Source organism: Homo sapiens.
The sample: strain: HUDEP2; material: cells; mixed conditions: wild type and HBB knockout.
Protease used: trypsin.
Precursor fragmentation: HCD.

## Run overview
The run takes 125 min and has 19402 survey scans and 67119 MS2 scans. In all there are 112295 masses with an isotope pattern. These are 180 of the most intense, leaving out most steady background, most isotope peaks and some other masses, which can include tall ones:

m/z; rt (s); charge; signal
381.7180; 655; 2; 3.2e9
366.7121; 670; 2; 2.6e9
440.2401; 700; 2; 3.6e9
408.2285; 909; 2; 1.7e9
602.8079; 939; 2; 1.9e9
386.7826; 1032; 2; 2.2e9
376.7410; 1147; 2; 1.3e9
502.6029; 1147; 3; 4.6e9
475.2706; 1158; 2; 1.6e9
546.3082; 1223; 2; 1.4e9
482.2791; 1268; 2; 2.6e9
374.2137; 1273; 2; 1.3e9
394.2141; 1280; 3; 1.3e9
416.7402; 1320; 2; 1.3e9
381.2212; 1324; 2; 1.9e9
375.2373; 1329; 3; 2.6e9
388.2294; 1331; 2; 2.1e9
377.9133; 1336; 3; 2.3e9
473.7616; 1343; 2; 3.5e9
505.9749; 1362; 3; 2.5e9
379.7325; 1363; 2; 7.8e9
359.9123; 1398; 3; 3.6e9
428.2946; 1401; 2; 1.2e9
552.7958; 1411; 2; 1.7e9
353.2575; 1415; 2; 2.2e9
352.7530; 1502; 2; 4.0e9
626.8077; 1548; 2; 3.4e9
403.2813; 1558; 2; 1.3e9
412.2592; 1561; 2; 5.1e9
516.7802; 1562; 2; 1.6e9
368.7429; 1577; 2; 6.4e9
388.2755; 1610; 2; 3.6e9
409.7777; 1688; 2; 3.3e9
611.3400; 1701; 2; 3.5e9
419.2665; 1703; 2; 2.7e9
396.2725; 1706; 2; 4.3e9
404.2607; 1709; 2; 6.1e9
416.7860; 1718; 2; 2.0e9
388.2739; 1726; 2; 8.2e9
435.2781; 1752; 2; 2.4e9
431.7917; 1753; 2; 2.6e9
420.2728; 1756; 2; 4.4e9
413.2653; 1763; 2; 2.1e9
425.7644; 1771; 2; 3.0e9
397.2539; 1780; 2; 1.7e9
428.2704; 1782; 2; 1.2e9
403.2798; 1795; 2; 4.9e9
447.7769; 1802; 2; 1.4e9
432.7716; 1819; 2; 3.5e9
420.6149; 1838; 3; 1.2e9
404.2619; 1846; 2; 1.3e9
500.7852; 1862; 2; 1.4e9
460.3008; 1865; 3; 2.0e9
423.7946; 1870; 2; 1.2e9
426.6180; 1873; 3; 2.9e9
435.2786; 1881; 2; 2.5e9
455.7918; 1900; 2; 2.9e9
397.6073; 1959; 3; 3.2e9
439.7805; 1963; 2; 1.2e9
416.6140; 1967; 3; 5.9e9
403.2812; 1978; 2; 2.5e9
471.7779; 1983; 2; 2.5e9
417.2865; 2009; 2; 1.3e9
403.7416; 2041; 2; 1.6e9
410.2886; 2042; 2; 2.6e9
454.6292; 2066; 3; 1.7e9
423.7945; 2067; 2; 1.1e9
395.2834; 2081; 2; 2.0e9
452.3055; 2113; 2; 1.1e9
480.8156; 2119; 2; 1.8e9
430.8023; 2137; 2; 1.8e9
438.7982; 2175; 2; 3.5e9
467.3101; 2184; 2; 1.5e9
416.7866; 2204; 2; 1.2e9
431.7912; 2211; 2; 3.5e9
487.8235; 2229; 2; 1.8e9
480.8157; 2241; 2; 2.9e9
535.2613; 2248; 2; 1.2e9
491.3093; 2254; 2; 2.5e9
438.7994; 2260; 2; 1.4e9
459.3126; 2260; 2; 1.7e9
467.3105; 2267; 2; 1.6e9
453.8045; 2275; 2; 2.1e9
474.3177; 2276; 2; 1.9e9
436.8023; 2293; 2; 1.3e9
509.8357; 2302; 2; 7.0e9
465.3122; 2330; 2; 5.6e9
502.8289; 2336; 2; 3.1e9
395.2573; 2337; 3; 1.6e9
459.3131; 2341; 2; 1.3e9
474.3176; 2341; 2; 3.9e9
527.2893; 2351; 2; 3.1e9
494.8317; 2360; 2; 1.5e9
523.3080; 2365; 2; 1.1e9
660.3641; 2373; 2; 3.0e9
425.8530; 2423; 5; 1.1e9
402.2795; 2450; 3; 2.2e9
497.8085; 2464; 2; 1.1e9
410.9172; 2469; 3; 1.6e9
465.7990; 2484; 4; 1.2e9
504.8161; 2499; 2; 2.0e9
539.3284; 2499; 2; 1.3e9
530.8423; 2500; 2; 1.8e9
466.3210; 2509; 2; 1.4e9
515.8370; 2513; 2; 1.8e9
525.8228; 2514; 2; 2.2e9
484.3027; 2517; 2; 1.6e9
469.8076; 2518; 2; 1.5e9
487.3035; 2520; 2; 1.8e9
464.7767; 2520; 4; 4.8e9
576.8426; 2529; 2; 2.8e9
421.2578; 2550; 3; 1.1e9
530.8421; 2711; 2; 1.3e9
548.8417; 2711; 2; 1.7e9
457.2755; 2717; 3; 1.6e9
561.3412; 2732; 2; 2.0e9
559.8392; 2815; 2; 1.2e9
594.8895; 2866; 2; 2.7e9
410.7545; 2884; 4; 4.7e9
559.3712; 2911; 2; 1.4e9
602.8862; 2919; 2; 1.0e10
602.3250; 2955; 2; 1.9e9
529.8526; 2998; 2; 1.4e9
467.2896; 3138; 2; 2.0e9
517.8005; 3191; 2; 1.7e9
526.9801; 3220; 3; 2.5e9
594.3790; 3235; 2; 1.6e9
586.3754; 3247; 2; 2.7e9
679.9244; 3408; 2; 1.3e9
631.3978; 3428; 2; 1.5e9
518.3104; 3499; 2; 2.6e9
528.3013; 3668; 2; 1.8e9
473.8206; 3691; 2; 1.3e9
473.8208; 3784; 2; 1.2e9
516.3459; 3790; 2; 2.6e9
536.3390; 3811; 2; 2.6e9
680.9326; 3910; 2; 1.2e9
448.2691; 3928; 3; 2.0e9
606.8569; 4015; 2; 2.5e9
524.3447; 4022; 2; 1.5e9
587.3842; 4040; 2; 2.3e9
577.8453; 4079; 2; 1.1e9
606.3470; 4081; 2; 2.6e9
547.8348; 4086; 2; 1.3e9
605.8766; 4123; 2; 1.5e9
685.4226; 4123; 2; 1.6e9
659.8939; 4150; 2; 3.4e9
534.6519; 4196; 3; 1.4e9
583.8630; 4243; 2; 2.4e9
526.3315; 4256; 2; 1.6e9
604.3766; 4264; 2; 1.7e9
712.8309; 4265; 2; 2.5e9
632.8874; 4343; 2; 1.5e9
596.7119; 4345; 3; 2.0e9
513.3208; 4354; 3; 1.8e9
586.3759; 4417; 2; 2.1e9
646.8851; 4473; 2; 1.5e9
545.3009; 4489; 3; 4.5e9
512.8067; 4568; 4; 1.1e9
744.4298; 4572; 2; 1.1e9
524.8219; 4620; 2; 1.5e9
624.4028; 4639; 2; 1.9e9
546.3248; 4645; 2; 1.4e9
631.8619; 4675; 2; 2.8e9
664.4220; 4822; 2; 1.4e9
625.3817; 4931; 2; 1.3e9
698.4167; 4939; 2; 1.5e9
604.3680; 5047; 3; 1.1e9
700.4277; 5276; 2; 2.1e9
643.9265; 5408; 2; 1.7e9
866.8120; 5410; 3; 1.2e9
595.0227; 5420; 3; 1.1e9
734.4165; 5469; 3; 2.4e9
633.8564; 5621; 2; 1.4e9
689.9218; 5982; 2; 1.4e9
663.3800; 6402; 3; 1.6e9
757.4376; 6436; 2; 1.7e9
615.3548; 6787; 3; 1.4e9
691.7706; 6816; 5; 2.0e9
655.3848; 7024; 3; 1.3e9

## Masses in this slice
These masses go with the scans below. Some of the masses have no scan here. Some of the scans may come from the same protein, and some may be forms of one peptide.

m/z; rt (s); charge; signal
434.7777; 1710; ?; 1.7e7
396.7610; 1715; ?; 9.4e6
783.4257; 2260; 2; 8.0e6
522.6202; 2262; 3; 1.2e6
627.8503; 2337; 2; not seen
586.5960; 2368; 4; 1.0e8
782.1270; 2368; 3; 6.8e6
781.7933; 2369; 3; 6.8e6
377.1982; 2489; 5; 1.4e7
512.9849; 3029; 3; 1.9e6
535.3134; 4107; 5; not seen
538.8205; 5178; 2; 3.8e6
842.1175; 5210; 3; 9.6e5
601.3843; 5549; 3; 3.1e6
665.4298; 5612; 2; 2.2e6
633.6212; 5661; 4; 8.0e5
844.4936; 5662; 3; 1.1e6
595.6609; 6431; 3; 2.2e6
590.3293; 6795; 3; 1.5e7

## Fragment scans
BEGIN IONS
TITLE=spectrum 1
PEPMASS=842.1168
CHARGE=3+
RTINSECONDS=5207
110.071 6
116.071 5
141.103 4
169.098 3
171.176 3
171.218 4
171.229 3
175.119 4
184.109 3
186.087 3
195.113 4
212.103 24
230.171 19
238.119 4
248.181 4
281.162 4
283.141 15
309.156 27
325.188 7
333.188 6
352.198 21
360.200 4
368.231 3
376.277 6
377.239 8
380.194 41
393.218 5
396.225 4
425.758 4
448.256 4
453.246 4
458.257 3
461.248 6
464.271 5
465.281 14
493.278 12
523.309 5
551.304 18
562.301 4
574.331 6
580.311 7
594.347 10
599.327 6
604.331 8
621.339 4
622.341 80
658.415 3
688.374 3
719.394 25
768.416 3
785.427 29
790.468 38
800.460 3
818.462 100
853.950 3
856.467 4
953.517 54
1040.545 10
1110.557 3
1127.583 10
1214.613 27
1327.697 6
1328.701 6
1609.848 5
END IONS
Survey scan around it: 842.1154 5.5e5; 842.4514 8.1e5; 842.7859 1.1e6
Call: [+229.1629]-FSSAPVPPNALSSSPAPNIQTGR
Chance of being right: 99%
Protein: Nuclear receptor coactivator 6 (NCOA6, Q14686)
Ions assigned:
mz,ion
141.103,int. AP-CO
169.098,int. AP
175.119,y1
184.109,int. PN-CO
186.087,int. NA
195.113,int. PP
212.103,int. PN
230.171,whole tag
283.141,int. PNA
309.156,int. PPN
325.188,int. PNI
333.188,y3
377.239,b1
380.194,int. PPNA
393.218,y7^2
396.225,int. PNAL
453.246,int. PNIQ
461.248,y4
464.271,b2
493.278,int. PPNAL
523.309,a3
551.304,b3
574.331,y5
580.311,int. PPNALS
594.347,a4
604.331,b4-H2O
621.339,int. PAPNIQ
622.341,b4
688.374,y6
719.394,b5
785.427,y7
790.468,a6
800.460,b6-H2O
818.462,b6
853.950,y17^2
856.467,y8
953.517,y9
1040.545,y10
1110.557,y11-NH3
1127.583,y11
1214.613,y12
1327.697,y13
1328.701,y13+i

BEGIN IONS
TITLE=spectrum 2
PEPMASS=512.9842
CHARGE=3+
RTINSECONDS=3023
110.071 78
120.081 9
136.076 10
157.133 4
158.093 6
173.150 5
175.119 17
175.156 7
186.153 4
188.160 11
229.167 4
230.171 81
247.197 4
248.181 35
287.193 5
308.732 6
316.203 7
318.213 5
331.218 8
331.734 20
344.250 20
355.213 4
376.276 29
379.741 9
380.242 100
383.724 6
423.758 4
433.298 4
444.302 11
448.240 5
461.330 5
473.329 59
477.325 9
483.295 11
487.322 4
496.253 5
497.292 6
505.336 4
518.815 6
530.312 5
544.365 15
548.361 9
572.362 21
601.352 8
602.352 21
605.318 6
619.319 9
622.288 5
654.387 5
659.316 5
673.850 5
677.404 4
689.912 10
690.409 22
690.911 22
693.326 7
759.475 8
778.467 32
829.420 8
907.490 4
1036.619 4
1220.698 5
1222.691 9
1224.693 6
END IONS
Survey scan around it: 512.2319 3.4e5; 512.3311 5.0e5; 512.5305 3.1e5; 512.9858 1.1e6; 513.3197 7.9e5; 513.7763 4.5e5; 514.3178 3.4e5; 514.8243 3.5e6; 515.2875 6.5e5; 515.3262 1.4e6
Call: [+229.1629]-GK[+229.1629]N[+0.9840]SFAPK[+229.1629]
Chance of being right: 99%
Protein: Disks large-associated protein 5 (DLGAP5, Q15398)
Ions assigned:
mz,ion
120.081,Imm-F
230.171,whole tag
287.193,b1
376.276,y1
380.242,b3^2
423.758,b4^2
473.329,y2
497.292,b5^2
544.365,y3
759.475,b3
778.467,y5

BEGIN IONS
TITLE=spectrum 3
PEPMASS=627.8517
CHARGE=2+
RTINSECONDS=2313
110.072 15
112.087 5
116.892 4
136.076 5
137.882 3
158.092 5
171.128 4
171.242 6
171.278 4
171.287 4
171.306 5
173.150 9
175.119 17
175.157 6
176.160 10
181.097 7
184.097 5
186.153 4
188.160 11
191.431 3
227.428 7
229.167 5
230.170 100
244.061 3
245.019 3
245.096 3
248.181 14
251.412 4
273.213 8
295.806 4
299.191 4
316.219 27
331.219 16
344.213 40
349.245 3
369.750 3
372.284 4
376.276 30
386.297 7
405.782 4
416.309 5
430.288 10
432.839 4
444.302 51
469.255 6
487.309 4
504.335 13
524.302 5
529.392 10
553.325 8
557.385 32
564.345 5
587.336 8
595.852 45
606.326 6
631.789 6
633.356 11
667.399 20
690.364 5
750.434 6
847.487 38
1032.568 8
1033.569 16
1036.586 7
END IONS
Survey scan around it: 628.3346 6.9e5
Call: unassigned

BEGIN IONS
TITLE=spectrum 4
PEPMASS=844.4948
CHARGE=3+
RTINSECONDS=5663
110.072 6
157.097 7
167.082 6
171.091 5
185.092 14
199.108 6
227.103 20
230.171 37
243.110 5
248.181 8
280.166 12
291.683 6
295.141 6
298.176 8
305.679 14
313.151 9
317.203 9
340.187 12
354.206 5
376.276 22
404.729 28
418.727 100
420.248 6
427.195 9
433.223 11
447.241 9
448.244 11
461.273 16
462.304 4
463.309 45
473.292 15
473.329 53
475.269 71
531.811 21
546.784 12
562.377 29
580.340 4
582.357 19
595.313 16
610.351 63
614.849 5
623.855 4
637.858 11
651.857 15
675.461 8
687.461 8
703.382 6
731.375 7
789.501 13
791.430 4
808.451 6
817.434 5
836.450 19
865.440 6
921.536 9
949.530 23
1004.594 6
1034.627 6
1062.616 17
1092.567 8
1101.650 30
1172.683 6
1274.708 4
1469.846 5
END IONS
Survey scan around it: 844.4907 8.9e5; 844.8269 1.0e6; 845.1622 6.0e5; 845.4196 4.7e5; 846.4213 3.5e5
Call: [+229.1629]-VGSHPELLPSIAPSQNLVSK[+229.1629]
Chance of being right: 99%
Protein: Nuclear receptor coactivator 6 (NCOA6, Q14686)
Ions assigned:
mz,ion
110.072,Imm-H
157.097,int. PS-CO
167.082,int. PS-H2O
185.092,int. PS
199.108,int. PE-CO
227.103,int. PE
230.171,whole tag
243.110,int. QN
280.166,int. LPS-H2O
295.141,int. PSQ-H2O
298.176,int. LPS
305.679,b4^2
313.151,int. PSQ
340.187,int. PEL
354.206,b5^2
376.276,y1
418.727,b6^2
427.195,int. PSQN
463.309,y2
473.292,b3
475.269,b7^2
531.811,b8^2
562.377,y3
580.340,b9^2
582.357,a4
610.351,b4
614.849,b10-H2O^2
623.855,b10^2
675.461,y4
789.501,y5
808.451,a6
836.450,b6
921.536,a7
949.530,b7
1004.594,y7
1034.627,a8
1062.616,b8
1101.650,y8
1172.683,y9
1469.846,y12

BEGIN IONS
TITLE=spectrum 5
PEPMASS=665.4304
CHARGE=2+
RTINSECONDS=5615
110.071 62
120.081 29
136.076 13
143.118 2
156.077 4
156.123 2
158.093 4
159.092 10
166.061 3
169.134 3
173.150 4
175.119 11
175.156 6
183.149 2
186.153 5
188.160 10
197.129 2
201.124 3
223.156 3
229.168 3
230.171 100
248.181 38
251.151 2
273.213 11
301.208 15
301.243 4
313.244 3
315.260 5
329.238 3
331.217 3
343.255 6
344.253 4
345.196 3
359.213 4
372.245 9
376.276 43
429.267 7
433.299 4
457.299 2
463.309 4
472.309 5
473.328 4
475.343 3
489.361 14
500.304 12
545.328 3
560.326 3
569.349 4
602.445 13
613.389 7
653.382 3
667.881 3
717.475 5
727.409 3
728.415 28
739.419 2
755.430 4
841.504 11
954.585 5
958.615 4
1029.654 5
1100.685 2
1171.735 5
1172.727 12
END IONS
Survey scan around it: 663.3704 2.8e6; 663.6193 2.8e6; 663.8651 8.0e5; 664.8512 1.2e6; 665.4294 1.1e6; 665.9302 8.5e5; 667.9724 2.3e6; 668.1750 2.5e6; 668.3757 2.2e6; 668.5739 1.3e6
Call: [+229.1629]-AAGALDLLK[+229.1629]
Chance of being right: 99%
Protein: Transcription elongation factor A protein 1 (TCEA1, P23193)
Ions assigned:
mz,ion
230.171,whole tag
273.213,a1
301.208,b1
344.253,a2
372.245,b2
376.276,y1
429.267,b3
472.309,a4
489.361,y2
500.304,b4
602.445,y3
613.389,b5
717.475,y4
728.415,b6
841.504,b7
954.585,b8
958.615,y7
1029.654,y8

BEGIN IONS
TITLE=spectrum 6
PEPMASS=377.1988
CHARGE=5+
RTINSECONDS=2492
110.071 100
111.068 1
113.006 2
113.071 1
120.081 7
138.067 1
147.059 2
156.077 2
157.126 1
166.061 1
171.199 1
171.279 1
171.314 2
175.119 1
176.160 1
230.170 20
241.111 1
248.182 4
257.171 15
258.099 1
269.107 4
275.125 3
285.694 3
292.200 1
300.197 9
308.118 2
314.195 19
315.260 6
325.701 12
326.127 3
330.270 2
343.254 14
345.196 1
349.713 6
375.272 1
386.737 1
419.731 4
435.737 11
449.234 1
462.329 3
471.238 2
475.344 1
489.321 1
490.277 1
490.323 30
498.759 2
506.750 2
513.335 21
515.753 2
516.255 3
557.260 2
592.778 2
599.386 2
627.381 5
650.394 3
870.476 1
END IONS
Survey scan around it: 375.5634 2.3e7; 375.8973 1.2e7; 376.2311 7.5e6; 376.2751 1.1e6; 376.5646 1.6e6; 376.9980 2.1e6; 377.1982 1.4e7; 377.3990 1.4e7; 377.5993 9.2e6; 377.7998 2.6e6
Call: [+229.1629]-IFHAGDC[+71.0371]GMHHK[+229.1629]
Chance of being right: 90%
Protein: Alpha-1,6-mannosyl-glycoprotein 2-beta-N-acetylglucosaminyltransferase (MGAT2, Q10469)
Ions assigned:
mz,ion
110.071,Imm-H
120.081,Imm-F
230.170,whole tag
241.111,int. MH-CO
257.171,y2^2
269.107,int. MH
275.125,int. HH
314.195,b3^2
315.260,a1
325.701,y3^2
326.127,int. GMH
343.254,b1
349.713,b4^2
419.731,y5^2
435.737,b6^2
462.329,a2
490.323,b2
506.750,y6^2
513.335,y2
592.778,y8^2
599.386,a3
627.381,b3
650.394,y3
870.476,b6

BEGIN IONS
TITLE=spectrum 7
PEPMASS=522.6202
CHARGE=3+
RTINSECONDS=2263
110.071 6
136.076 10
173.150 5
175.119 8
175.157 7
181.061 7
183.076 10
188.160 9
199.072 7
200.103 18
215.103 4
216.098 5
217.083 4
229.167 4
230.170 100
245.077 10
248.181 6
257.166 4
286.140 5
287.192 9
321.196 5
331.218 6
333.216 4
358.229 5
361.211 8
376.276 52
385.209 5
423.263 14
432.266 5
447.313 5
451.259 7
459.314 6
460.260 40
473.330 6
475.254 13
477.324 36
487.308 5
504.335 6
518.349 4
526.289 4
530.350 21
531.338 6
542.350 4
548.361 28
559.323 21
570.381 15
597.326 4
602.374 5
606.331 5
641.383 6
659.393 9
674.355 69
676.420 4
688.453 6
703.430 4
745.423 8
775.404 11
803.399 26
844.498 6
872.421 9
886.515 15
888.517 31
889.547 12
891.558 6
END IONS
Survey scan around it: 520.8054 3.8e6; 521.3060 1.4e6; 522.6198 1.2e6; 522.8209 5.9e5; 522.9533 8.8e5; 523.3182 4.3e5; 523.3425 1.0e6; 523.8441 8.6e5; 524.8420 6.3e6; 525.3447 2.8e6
Call: [+229.1629]-TEVDESQATK[+229.1629]
Chance of being right: 99%
Protein: Disks large-associated protein 5 (DLGAP5, Q15398)
Ions assigned:
mz,ion
199.072,int. ES-H2O
200.103,int. QA
215.103,int. VD
216.098,int. SQ
217.083,int. ES
230.170,whole tag
245.077,int. DE
331.218,b1
376.276,y1
432.266,a2
459.314,y2-H2O
460.260,b2
477.324,y2
530.350,y3-H2O
531.338,a3
548.361,y3
659.393,y4-NH3
674.355,b4
676.420,y4
775.404,a5
803.399,b5
872.421,b6-H2O

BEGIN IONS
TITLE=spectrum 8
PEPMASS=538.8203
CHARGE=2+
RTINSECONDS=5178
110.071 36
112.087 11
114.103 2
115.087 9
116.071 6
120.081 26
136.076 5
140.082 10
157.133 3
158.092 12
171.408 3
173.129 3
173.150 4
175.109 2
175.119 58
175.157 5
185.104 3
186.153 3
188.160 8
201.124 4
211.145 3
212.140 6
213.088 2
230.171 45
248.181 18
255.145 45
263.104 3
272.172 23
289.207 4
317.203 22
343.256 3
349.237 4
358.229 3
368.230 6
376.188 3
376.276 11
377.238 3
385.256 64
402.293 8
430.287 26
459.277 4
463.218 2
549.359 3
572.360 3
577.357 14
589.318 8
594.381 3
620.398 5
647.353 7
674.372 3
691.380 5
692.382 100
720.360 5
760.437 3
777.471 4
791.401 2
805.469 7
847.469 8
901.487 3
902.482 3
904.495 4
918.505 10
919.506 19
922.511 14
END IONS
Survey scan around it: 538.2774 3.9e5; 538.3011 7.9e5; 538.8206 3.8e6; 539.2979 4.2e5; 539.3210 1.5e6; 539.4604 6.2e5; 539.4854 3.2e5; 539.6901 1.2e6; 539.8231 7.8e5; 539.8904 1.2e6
Call: [+229.1629]-VTFN[+0.9840]IPR
Chance of being right: 95%
Protein: Nuclear receptor coactivator 6 (NCOA6, Q14686)
Ions assigned:
mz,ion
112.087,Imm-R-NH3
120.081,Imm-F
158.092,y1-NH3
175.119,y1
211.145,int. IP
230.171,whole tag
255.145,y2-NH3
263.104,int. FN[+0.9840]
272.172,y2
368.230,y3-NH3
376.188,int. FN[+0.9840]I
385.256,y3
402.293,a2
430.287,b2
549.359,a3
577.357,b3
647.353,y5
674.372,b4-H2O
692.382,b4
777.471,a5
805.469,b5

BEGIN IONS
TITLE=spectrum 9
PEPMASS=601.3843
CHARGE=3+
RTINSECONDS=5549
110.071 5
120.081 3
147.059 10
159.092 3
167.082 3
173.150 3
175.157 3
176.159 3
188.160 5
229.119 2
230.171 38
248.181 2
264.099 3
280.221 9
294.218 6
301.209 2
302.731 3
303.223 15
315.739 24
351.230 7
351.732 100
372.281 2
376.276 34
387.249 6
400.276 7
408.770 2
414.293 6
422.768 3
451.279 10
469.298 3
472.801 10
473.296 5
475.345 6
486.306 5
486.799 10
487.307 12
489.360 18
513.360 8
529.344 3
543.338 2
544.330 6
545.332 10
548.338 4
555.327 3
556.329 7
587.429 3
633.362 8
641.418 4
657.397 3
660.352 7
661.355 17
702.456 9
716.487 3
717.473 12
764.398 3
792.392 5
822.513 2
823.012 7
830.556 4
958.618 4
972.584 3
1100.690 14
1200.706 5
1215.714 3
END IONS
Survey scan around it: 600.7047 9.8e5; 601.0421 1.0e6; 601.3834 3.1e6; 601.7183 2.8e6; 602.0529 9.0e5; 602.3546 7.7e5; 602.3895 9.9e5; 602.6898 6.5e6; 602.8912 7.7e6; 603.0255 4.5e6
Compared with scan 5, this peptide measures about 472.28 Da heavier. Recurring here: scan 5's y1, y2, y4 and y7. Shifted by that mass: scan 5's b4 to 972.584 (b6 here), b6 to 1200.706 (b8 here).
Call: [+229.1629]-K[+229.1629]N[+0.9840]AAGALDLLK[+229.1629]
Chance of being right: 99%
Protein: Transcription elongation factor A protein 1 (TCEA1, P23193)
Ions assigned:
mz,ion
229.119,int. LD
230.171,whole tag
294.218,b1^2
351.732,b2^2
376.276,y1
387.249,b3^2
422.768,b4^2
451.279,b5^2
486.799,b6^2
489.360,y2
543.338,b7^2
587.429,b1
657.397,b9^2
702.456,b2
717.473,y4
830.556,y5
958.618,y7
972.584,b6
1100.690,y9
1200.706,b8
1215.714,y10

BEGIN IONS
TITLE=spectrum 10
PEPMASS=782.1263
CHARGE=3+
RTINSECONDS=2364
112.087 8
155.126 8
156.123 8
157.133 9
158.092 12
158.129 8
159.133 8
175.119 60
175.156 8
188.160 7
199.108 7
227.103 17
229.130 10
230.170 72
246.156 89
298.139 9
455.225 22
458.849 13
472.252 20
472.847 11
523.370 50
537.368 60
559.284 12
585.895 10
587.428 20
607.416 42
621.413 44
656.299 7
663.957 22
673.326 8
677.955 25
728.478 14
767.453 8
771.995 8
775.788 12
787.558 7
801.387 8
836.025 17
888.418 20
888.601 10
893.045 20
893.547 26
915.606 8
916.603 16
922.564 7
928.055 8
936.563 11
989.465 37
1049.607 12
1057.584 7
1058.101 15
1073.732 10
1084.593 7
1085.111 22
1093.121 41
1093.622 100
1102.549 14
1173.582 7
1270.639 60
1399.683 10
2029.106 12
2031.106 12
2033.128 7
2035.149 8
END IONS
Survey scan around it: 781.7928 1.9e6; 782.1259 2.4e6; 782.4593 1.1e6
Call: [+229.1629]-K[+229.1629]K[+229.1629]EPAITSQNSPEAR via the M+1 peak
Chance of being right: 99%
Protein: Transcription elongation factor A protein 1 (TCEA1, P23193)
Ions assigned:
mz,ion
112.087,Imm-R-NH3
158.092,y1-NH3
175.119,y1
199.108,int. EP-CO
227.103,int. EP
229.130,y2-NH3
230.170,whole tag
246.156,y2
298.139,int. EPA
455.225,y4-NH3
472.252,y4
472.847,b2^2
537.368,b3^2
559.284,y5
585.895,b4^2
587.428,b1
621.413,b5^2
656.299,y6-NH3
673.326,y6
677.955,b6^2
728.478,b7^2
771.995,b8^2
775.788,precursor-H2O^3
801.387,y7
836.025,b9^2
888.418,y8
893.045,b10^2
893.547,b10^2+i
928.055,b11-NH3^2
936.563,b11^2
989.465,y9
1049.607,b13^2
1073.732,b3
1102.549,y10
1173.582,y11
1270.639,y12
1399.683,y13

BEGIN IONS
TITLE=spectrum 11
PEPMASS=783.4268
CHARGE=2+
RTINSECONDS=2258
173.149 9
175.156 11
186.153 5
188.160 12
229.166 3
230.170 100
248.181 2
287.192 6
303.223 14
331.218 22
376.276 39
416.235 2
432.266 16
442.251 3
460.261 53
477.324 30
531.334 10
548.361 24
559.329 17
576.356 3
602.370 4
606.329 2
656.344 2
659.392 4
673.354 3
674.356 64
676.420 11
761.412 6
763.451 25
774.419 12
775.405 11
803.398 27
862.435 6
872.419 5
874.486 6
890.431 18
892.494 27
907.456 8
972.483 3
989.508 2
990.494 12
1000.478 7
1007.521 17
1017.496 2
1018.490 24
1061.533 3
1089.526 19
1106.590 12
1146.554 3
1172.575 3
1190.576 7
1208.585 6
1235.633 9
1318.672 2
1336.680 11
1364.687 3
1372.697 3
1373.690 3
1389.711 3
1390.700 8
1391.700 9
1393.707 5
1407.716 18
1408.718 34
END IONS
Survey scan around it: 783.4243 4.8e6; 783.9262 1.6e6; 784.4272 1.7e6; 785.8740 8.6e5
Same neutral mass as scan 7, at another charge and at about the same time. Recurring here: that scan's b1, b2, b4, b5, y1, y2, y3 and y4.
Call: [+229.1629]-TEVDESQATK[+229.1629]
Chance of being right: 99%
Protein: Disks large-associated protein 5 (DLGAP5, Q15398)
Ions assigned:
mz,ion
230.170,whole tag
303.223,a1
331.218,b1
376.276,y1
432.266,a2
442.251,b2-H2O
460.261,b2
477.324,y2
531.334,a3
548.361,y3
559.329,b3
656.344,b4-H2O
659.392,y4-NH3
674.356,b4
676.420,y4
763.451,y5
774.419,precursor-H2O^2
775.405,a5
803.398,b5
862.435,a6
872.419,b6-H2O
874.486,y6-H2O
890.431,b6
892.494,y6
989.508,y7-H2O
990.494,y7-NH3
1000.478,b7-H2O
1007.521,y7
1018.490,b7
1061.533,a8
1089.526,b8
1106.590,y8
1190.576,b9
1235.633,y9

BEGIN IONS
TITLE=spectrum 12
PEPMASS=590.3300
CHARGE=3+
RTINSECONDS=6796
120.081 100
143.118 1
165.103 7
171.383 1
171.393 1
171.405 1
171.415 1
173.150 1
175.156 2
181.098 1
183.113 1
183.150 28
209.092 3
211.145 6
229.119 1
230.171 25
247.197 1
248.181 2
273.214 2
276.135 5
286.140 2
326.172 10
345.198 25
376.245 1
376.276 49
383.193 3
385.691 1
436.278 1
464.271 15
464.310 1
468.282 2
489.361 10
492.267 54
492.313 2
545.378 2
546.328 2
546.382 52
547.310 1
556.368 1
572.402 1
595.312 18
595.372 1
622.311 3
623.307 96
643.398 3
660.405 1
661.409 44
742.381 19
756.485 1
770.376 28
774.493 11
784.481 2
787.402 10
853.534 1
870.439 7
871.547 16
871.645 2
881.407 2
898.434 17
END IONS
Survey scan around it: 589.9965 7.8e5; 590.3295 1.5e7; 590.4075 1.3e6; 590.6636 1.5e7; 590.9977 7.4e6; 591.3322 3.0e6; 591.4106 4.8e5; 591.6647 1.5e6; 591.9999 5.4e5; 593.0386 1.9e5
Call: [+229.1629]-DFMFQPLDGLK[+229.1629]
Chance of being right: 99%
Protein: Disks large-associated protein 5 (DLGAP5, Q15398)
Ions assigned:
mz,ion
120.081,Imm-F
183.150,int. PL-CO
211.145,int. PL
229.119,int. LD
230.171,whole tag
276.135,int. FQ
286.140,int. LDG
326.172,int. PLD
345.198,b1
376.276,y1
383.193,int. PLDG
436.278,y6^2
464.271,a2
489.361,y2
492.267,b2
546.382,y3
595.312,a3
623.307,b3
643.398,y4-H2O
661.409,y4
742.381,a4
756.485,y5-H2O
770.376,b4
774.493,y5
853.534,y6-H2O
870.439,a5
871.547,y6
881.407,b5-NH3
898.434,b5

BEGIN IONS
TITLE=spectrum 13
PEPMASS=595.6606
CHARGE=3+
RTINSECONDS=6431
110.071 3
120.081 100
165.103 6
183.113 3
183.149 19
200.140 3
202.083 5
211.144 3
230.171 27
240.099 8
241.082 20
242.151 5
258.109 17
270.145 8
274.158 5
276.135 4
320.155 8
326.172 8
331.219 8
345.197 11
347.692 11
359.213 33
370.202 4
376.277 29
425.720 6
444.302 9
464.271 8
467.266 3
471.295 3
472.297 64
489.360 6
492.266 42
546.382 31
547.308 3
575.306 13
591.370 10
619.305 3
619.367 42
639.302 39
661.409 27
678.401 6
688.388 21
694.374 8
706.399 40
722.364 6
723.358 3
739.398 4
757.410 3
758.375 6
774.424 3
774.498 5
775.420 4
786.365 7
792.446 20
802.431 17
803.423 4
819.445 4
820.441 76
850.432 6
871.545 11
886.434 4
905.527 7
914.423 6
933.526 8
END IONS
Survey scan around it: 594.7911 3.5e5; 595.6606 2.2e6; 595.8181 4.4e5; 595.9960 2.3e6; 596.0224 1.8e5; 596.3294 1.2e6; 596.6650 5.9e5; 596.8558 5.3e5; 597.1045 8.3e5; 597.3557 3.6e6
Relative to scan 12, this peptide measures about 15.99 Da heavier. The peaks in common include scan 12's b1, b2, y1, y2, y3, y4, y5 and y6. Moved by the same mass: scan 12's b3 to 639.302, b4 to 786.365, b5 to 914.423.
Call: [+229.1629]-DFM[+15.9949]FQPLDGLK[+229.1629]
Chance of being right: 99%
Protein: Disks large-associated protein 5 (DLGAP5, Q15398)
Ions assigned:
mz,ion
120.081,Imm-F
230.171,whole tag
326.172,int. PLD
345.197,b1
376.277,y1
464.271,a2
489.360,y2
492.266,b2
546.382,y3
575.306,b3-CH4SO
639.302,b3
661.409,y4
758.375,a4
774.498,y5
786.365,b4
850.432,b5-CH4SO
871.545,y6
886.434,a5
914.423,b5

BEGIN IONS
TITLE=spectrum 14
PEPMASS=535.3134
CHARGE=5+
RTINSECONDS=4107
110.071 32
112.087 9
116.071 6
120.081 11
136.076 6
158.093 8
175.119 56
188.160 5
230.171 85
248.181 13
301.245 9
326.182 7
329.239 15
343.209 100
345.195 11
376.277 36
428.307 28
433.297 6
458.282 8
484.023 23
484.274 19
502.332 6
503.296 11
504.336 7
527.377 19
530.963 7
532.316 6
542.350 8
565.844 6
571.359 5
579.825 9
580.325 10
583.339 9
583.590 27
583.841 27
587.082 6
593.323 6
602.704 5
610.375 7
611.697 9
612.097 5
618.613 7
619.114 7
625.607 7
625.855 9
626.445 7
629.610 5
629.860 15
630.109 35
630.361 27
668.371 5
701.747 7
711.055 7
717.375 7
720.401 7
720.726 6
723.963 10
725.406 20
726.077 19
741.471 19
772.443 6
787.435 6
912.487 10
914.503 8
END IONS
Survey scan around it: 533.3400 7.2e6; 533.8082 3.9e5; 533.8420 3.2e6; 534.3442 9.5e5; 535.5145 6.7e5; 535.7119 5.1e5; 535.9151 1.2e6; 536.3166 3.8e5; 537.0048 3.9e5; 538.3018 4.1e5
Call: no confident match

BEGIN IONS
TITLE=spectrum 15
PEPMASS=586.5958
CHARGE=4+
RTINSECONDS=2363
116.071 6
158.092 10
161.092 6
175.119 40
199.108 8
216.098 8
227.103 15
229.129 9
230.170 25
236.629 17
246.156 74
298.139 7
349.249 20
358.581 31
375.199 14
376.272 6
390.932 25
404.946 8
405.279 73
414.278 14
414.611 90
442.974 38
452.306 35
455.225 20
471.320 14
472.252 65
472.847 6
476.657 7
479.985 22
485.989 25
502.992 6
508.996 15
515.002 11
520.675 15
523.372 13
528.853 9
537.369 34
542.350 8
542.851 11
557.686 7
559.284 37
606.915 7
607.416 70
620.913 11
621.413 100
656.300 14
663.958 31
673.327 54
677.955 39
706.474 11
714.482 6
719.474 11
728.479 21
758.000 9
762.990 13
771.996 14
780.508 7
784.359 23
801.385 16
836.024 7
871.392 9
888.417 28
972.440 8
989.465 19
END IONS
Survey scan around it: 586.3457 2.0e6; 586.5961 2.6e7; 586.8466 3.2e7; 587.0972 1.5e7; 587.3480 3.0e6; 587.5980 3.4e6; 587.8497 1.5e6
Call: [+229.1629]-K[+229.1629]K[+229.1629]EPAITSQNSPEAR
Chance of being right: 99%
Protein: Transcription elongation factor A protein 1 (TCEA1, P23193)
Ions assigned:
mz,ion
158.092,y1-NH3
175.119,y1
199.108,int. EP-CO
216.098,int. SQ
227.103,int. EP
229.129,y2-NH3
230.170,whole tag
236.629,y4^2
246.156,y2
298.139,int. EPA
358.581,b3^3
375.199,y3
390.932,b4^3
414.611,b5^3
452.306,b6^3
455.225,y4-NH3
472.252,y4
472.847,b2^2
485.989,b7^3
515.002,b8^3
528.853,b3-NH3^2
537.369,b3^2
557.686,b9^3
559.284,y5
621.413,b5^2
656.300,y6-NH3
673.327,y6
677.955,b6^2
719.474,b7-H2O^2
728.479,b7^2
762.990,b8-H2O^2
771.996,b8^2
784.359,y7-NH3
801.385,y7
836.024,b9^2
871.392,y8-NH3
888.417,y8
972.440,y9-NH3
989.465,y9

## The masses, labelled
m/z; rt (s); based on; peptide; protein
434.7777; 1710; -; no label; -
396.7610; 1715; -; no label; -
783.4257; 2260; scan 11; [+229.1629]-TEVDESQATK[+229.1629]; DLGAP5
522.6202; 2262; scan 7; [+229.1629]-TEVDESQATK[+229.1629]; DLGAP5
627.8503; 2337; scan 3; no label; -
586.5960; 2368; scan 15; [+229.1629]-K[+229.1629]K[+229.1629]EPAITSQNSPEAR; TCEA1
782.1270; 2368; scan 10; [+229.1629]-K[+229.1629]K[+229.1629]EPAITSQNSPEAR via the M+1 peak; TCEA1
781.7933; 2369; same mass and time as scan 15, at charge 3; [+229.1629]-K[+229.1629]K[+229.1629]EPAITSQNSPEAR; TCEA1
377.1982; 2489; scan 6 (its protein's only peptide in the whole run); [+229.1629]-IFHAGDC[+71.0371]GMHHK[+229.1629]; MGAT2 (rests on one peptide)
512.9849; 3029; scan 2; [+229.1629]-GK[+229.1629]N[+0.9840]SFAPK[+229.1629]; DLGAP5
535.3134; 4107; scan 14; no label; -
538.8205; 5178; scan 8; [+229.1629]-VTFN[+0.9840]IPR; NCOA6
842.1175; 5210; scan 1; [+229.1629]-FSSAPVPPNALSSSPAPNIQTGR; NCOA6
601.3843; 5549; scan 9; [+229.1629]-K[+229.1629]N[+0.9840]AAGALDLLK[+229.1629]; TCEA1
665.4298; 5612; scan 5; [+229.1629]-AAGALDLLK[+229.1629]; TCEA1
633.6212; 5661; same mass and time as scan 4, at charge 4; [+229.1629]-VGSHPELLPSIAPSQNLVSK[+229.1629]; NCOA6
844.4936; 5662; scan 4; [+229.1629]-VGSHPELLPSIAPSQNLVSK[+229.1629]; NCOA6
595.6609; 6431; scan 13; [+229.1629]-DFM[+15.9949]FQPLDGLK[+229.1629]; DLGAP5
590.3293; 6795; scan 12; [+229.1629]-DFMFQPLDGLK[+229.1629]; DLGAP5

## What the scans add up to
- Scans 1, 4 and 8: 3 peptides of Nuclear receptor coactivator 6 (NCOA6, Q14686). These scans cover residues 96-102, 1708-1730 and 1954-1973 of its 2063 residues.
- Scans 2, 7, 11, 12 and 13: 3 peptides of Disks large-associated protein 5 (DLGAP5, Q15398). These scans cover residues 303-321 and 348-357 of its 846 residues.
- Scans 5, 9, 10 and 15: 3 peptides of Transcription elongation factor A protein 1 (TCEA1, P23193). These scans cover residues 19-29 and 90-104 of its 301 residues.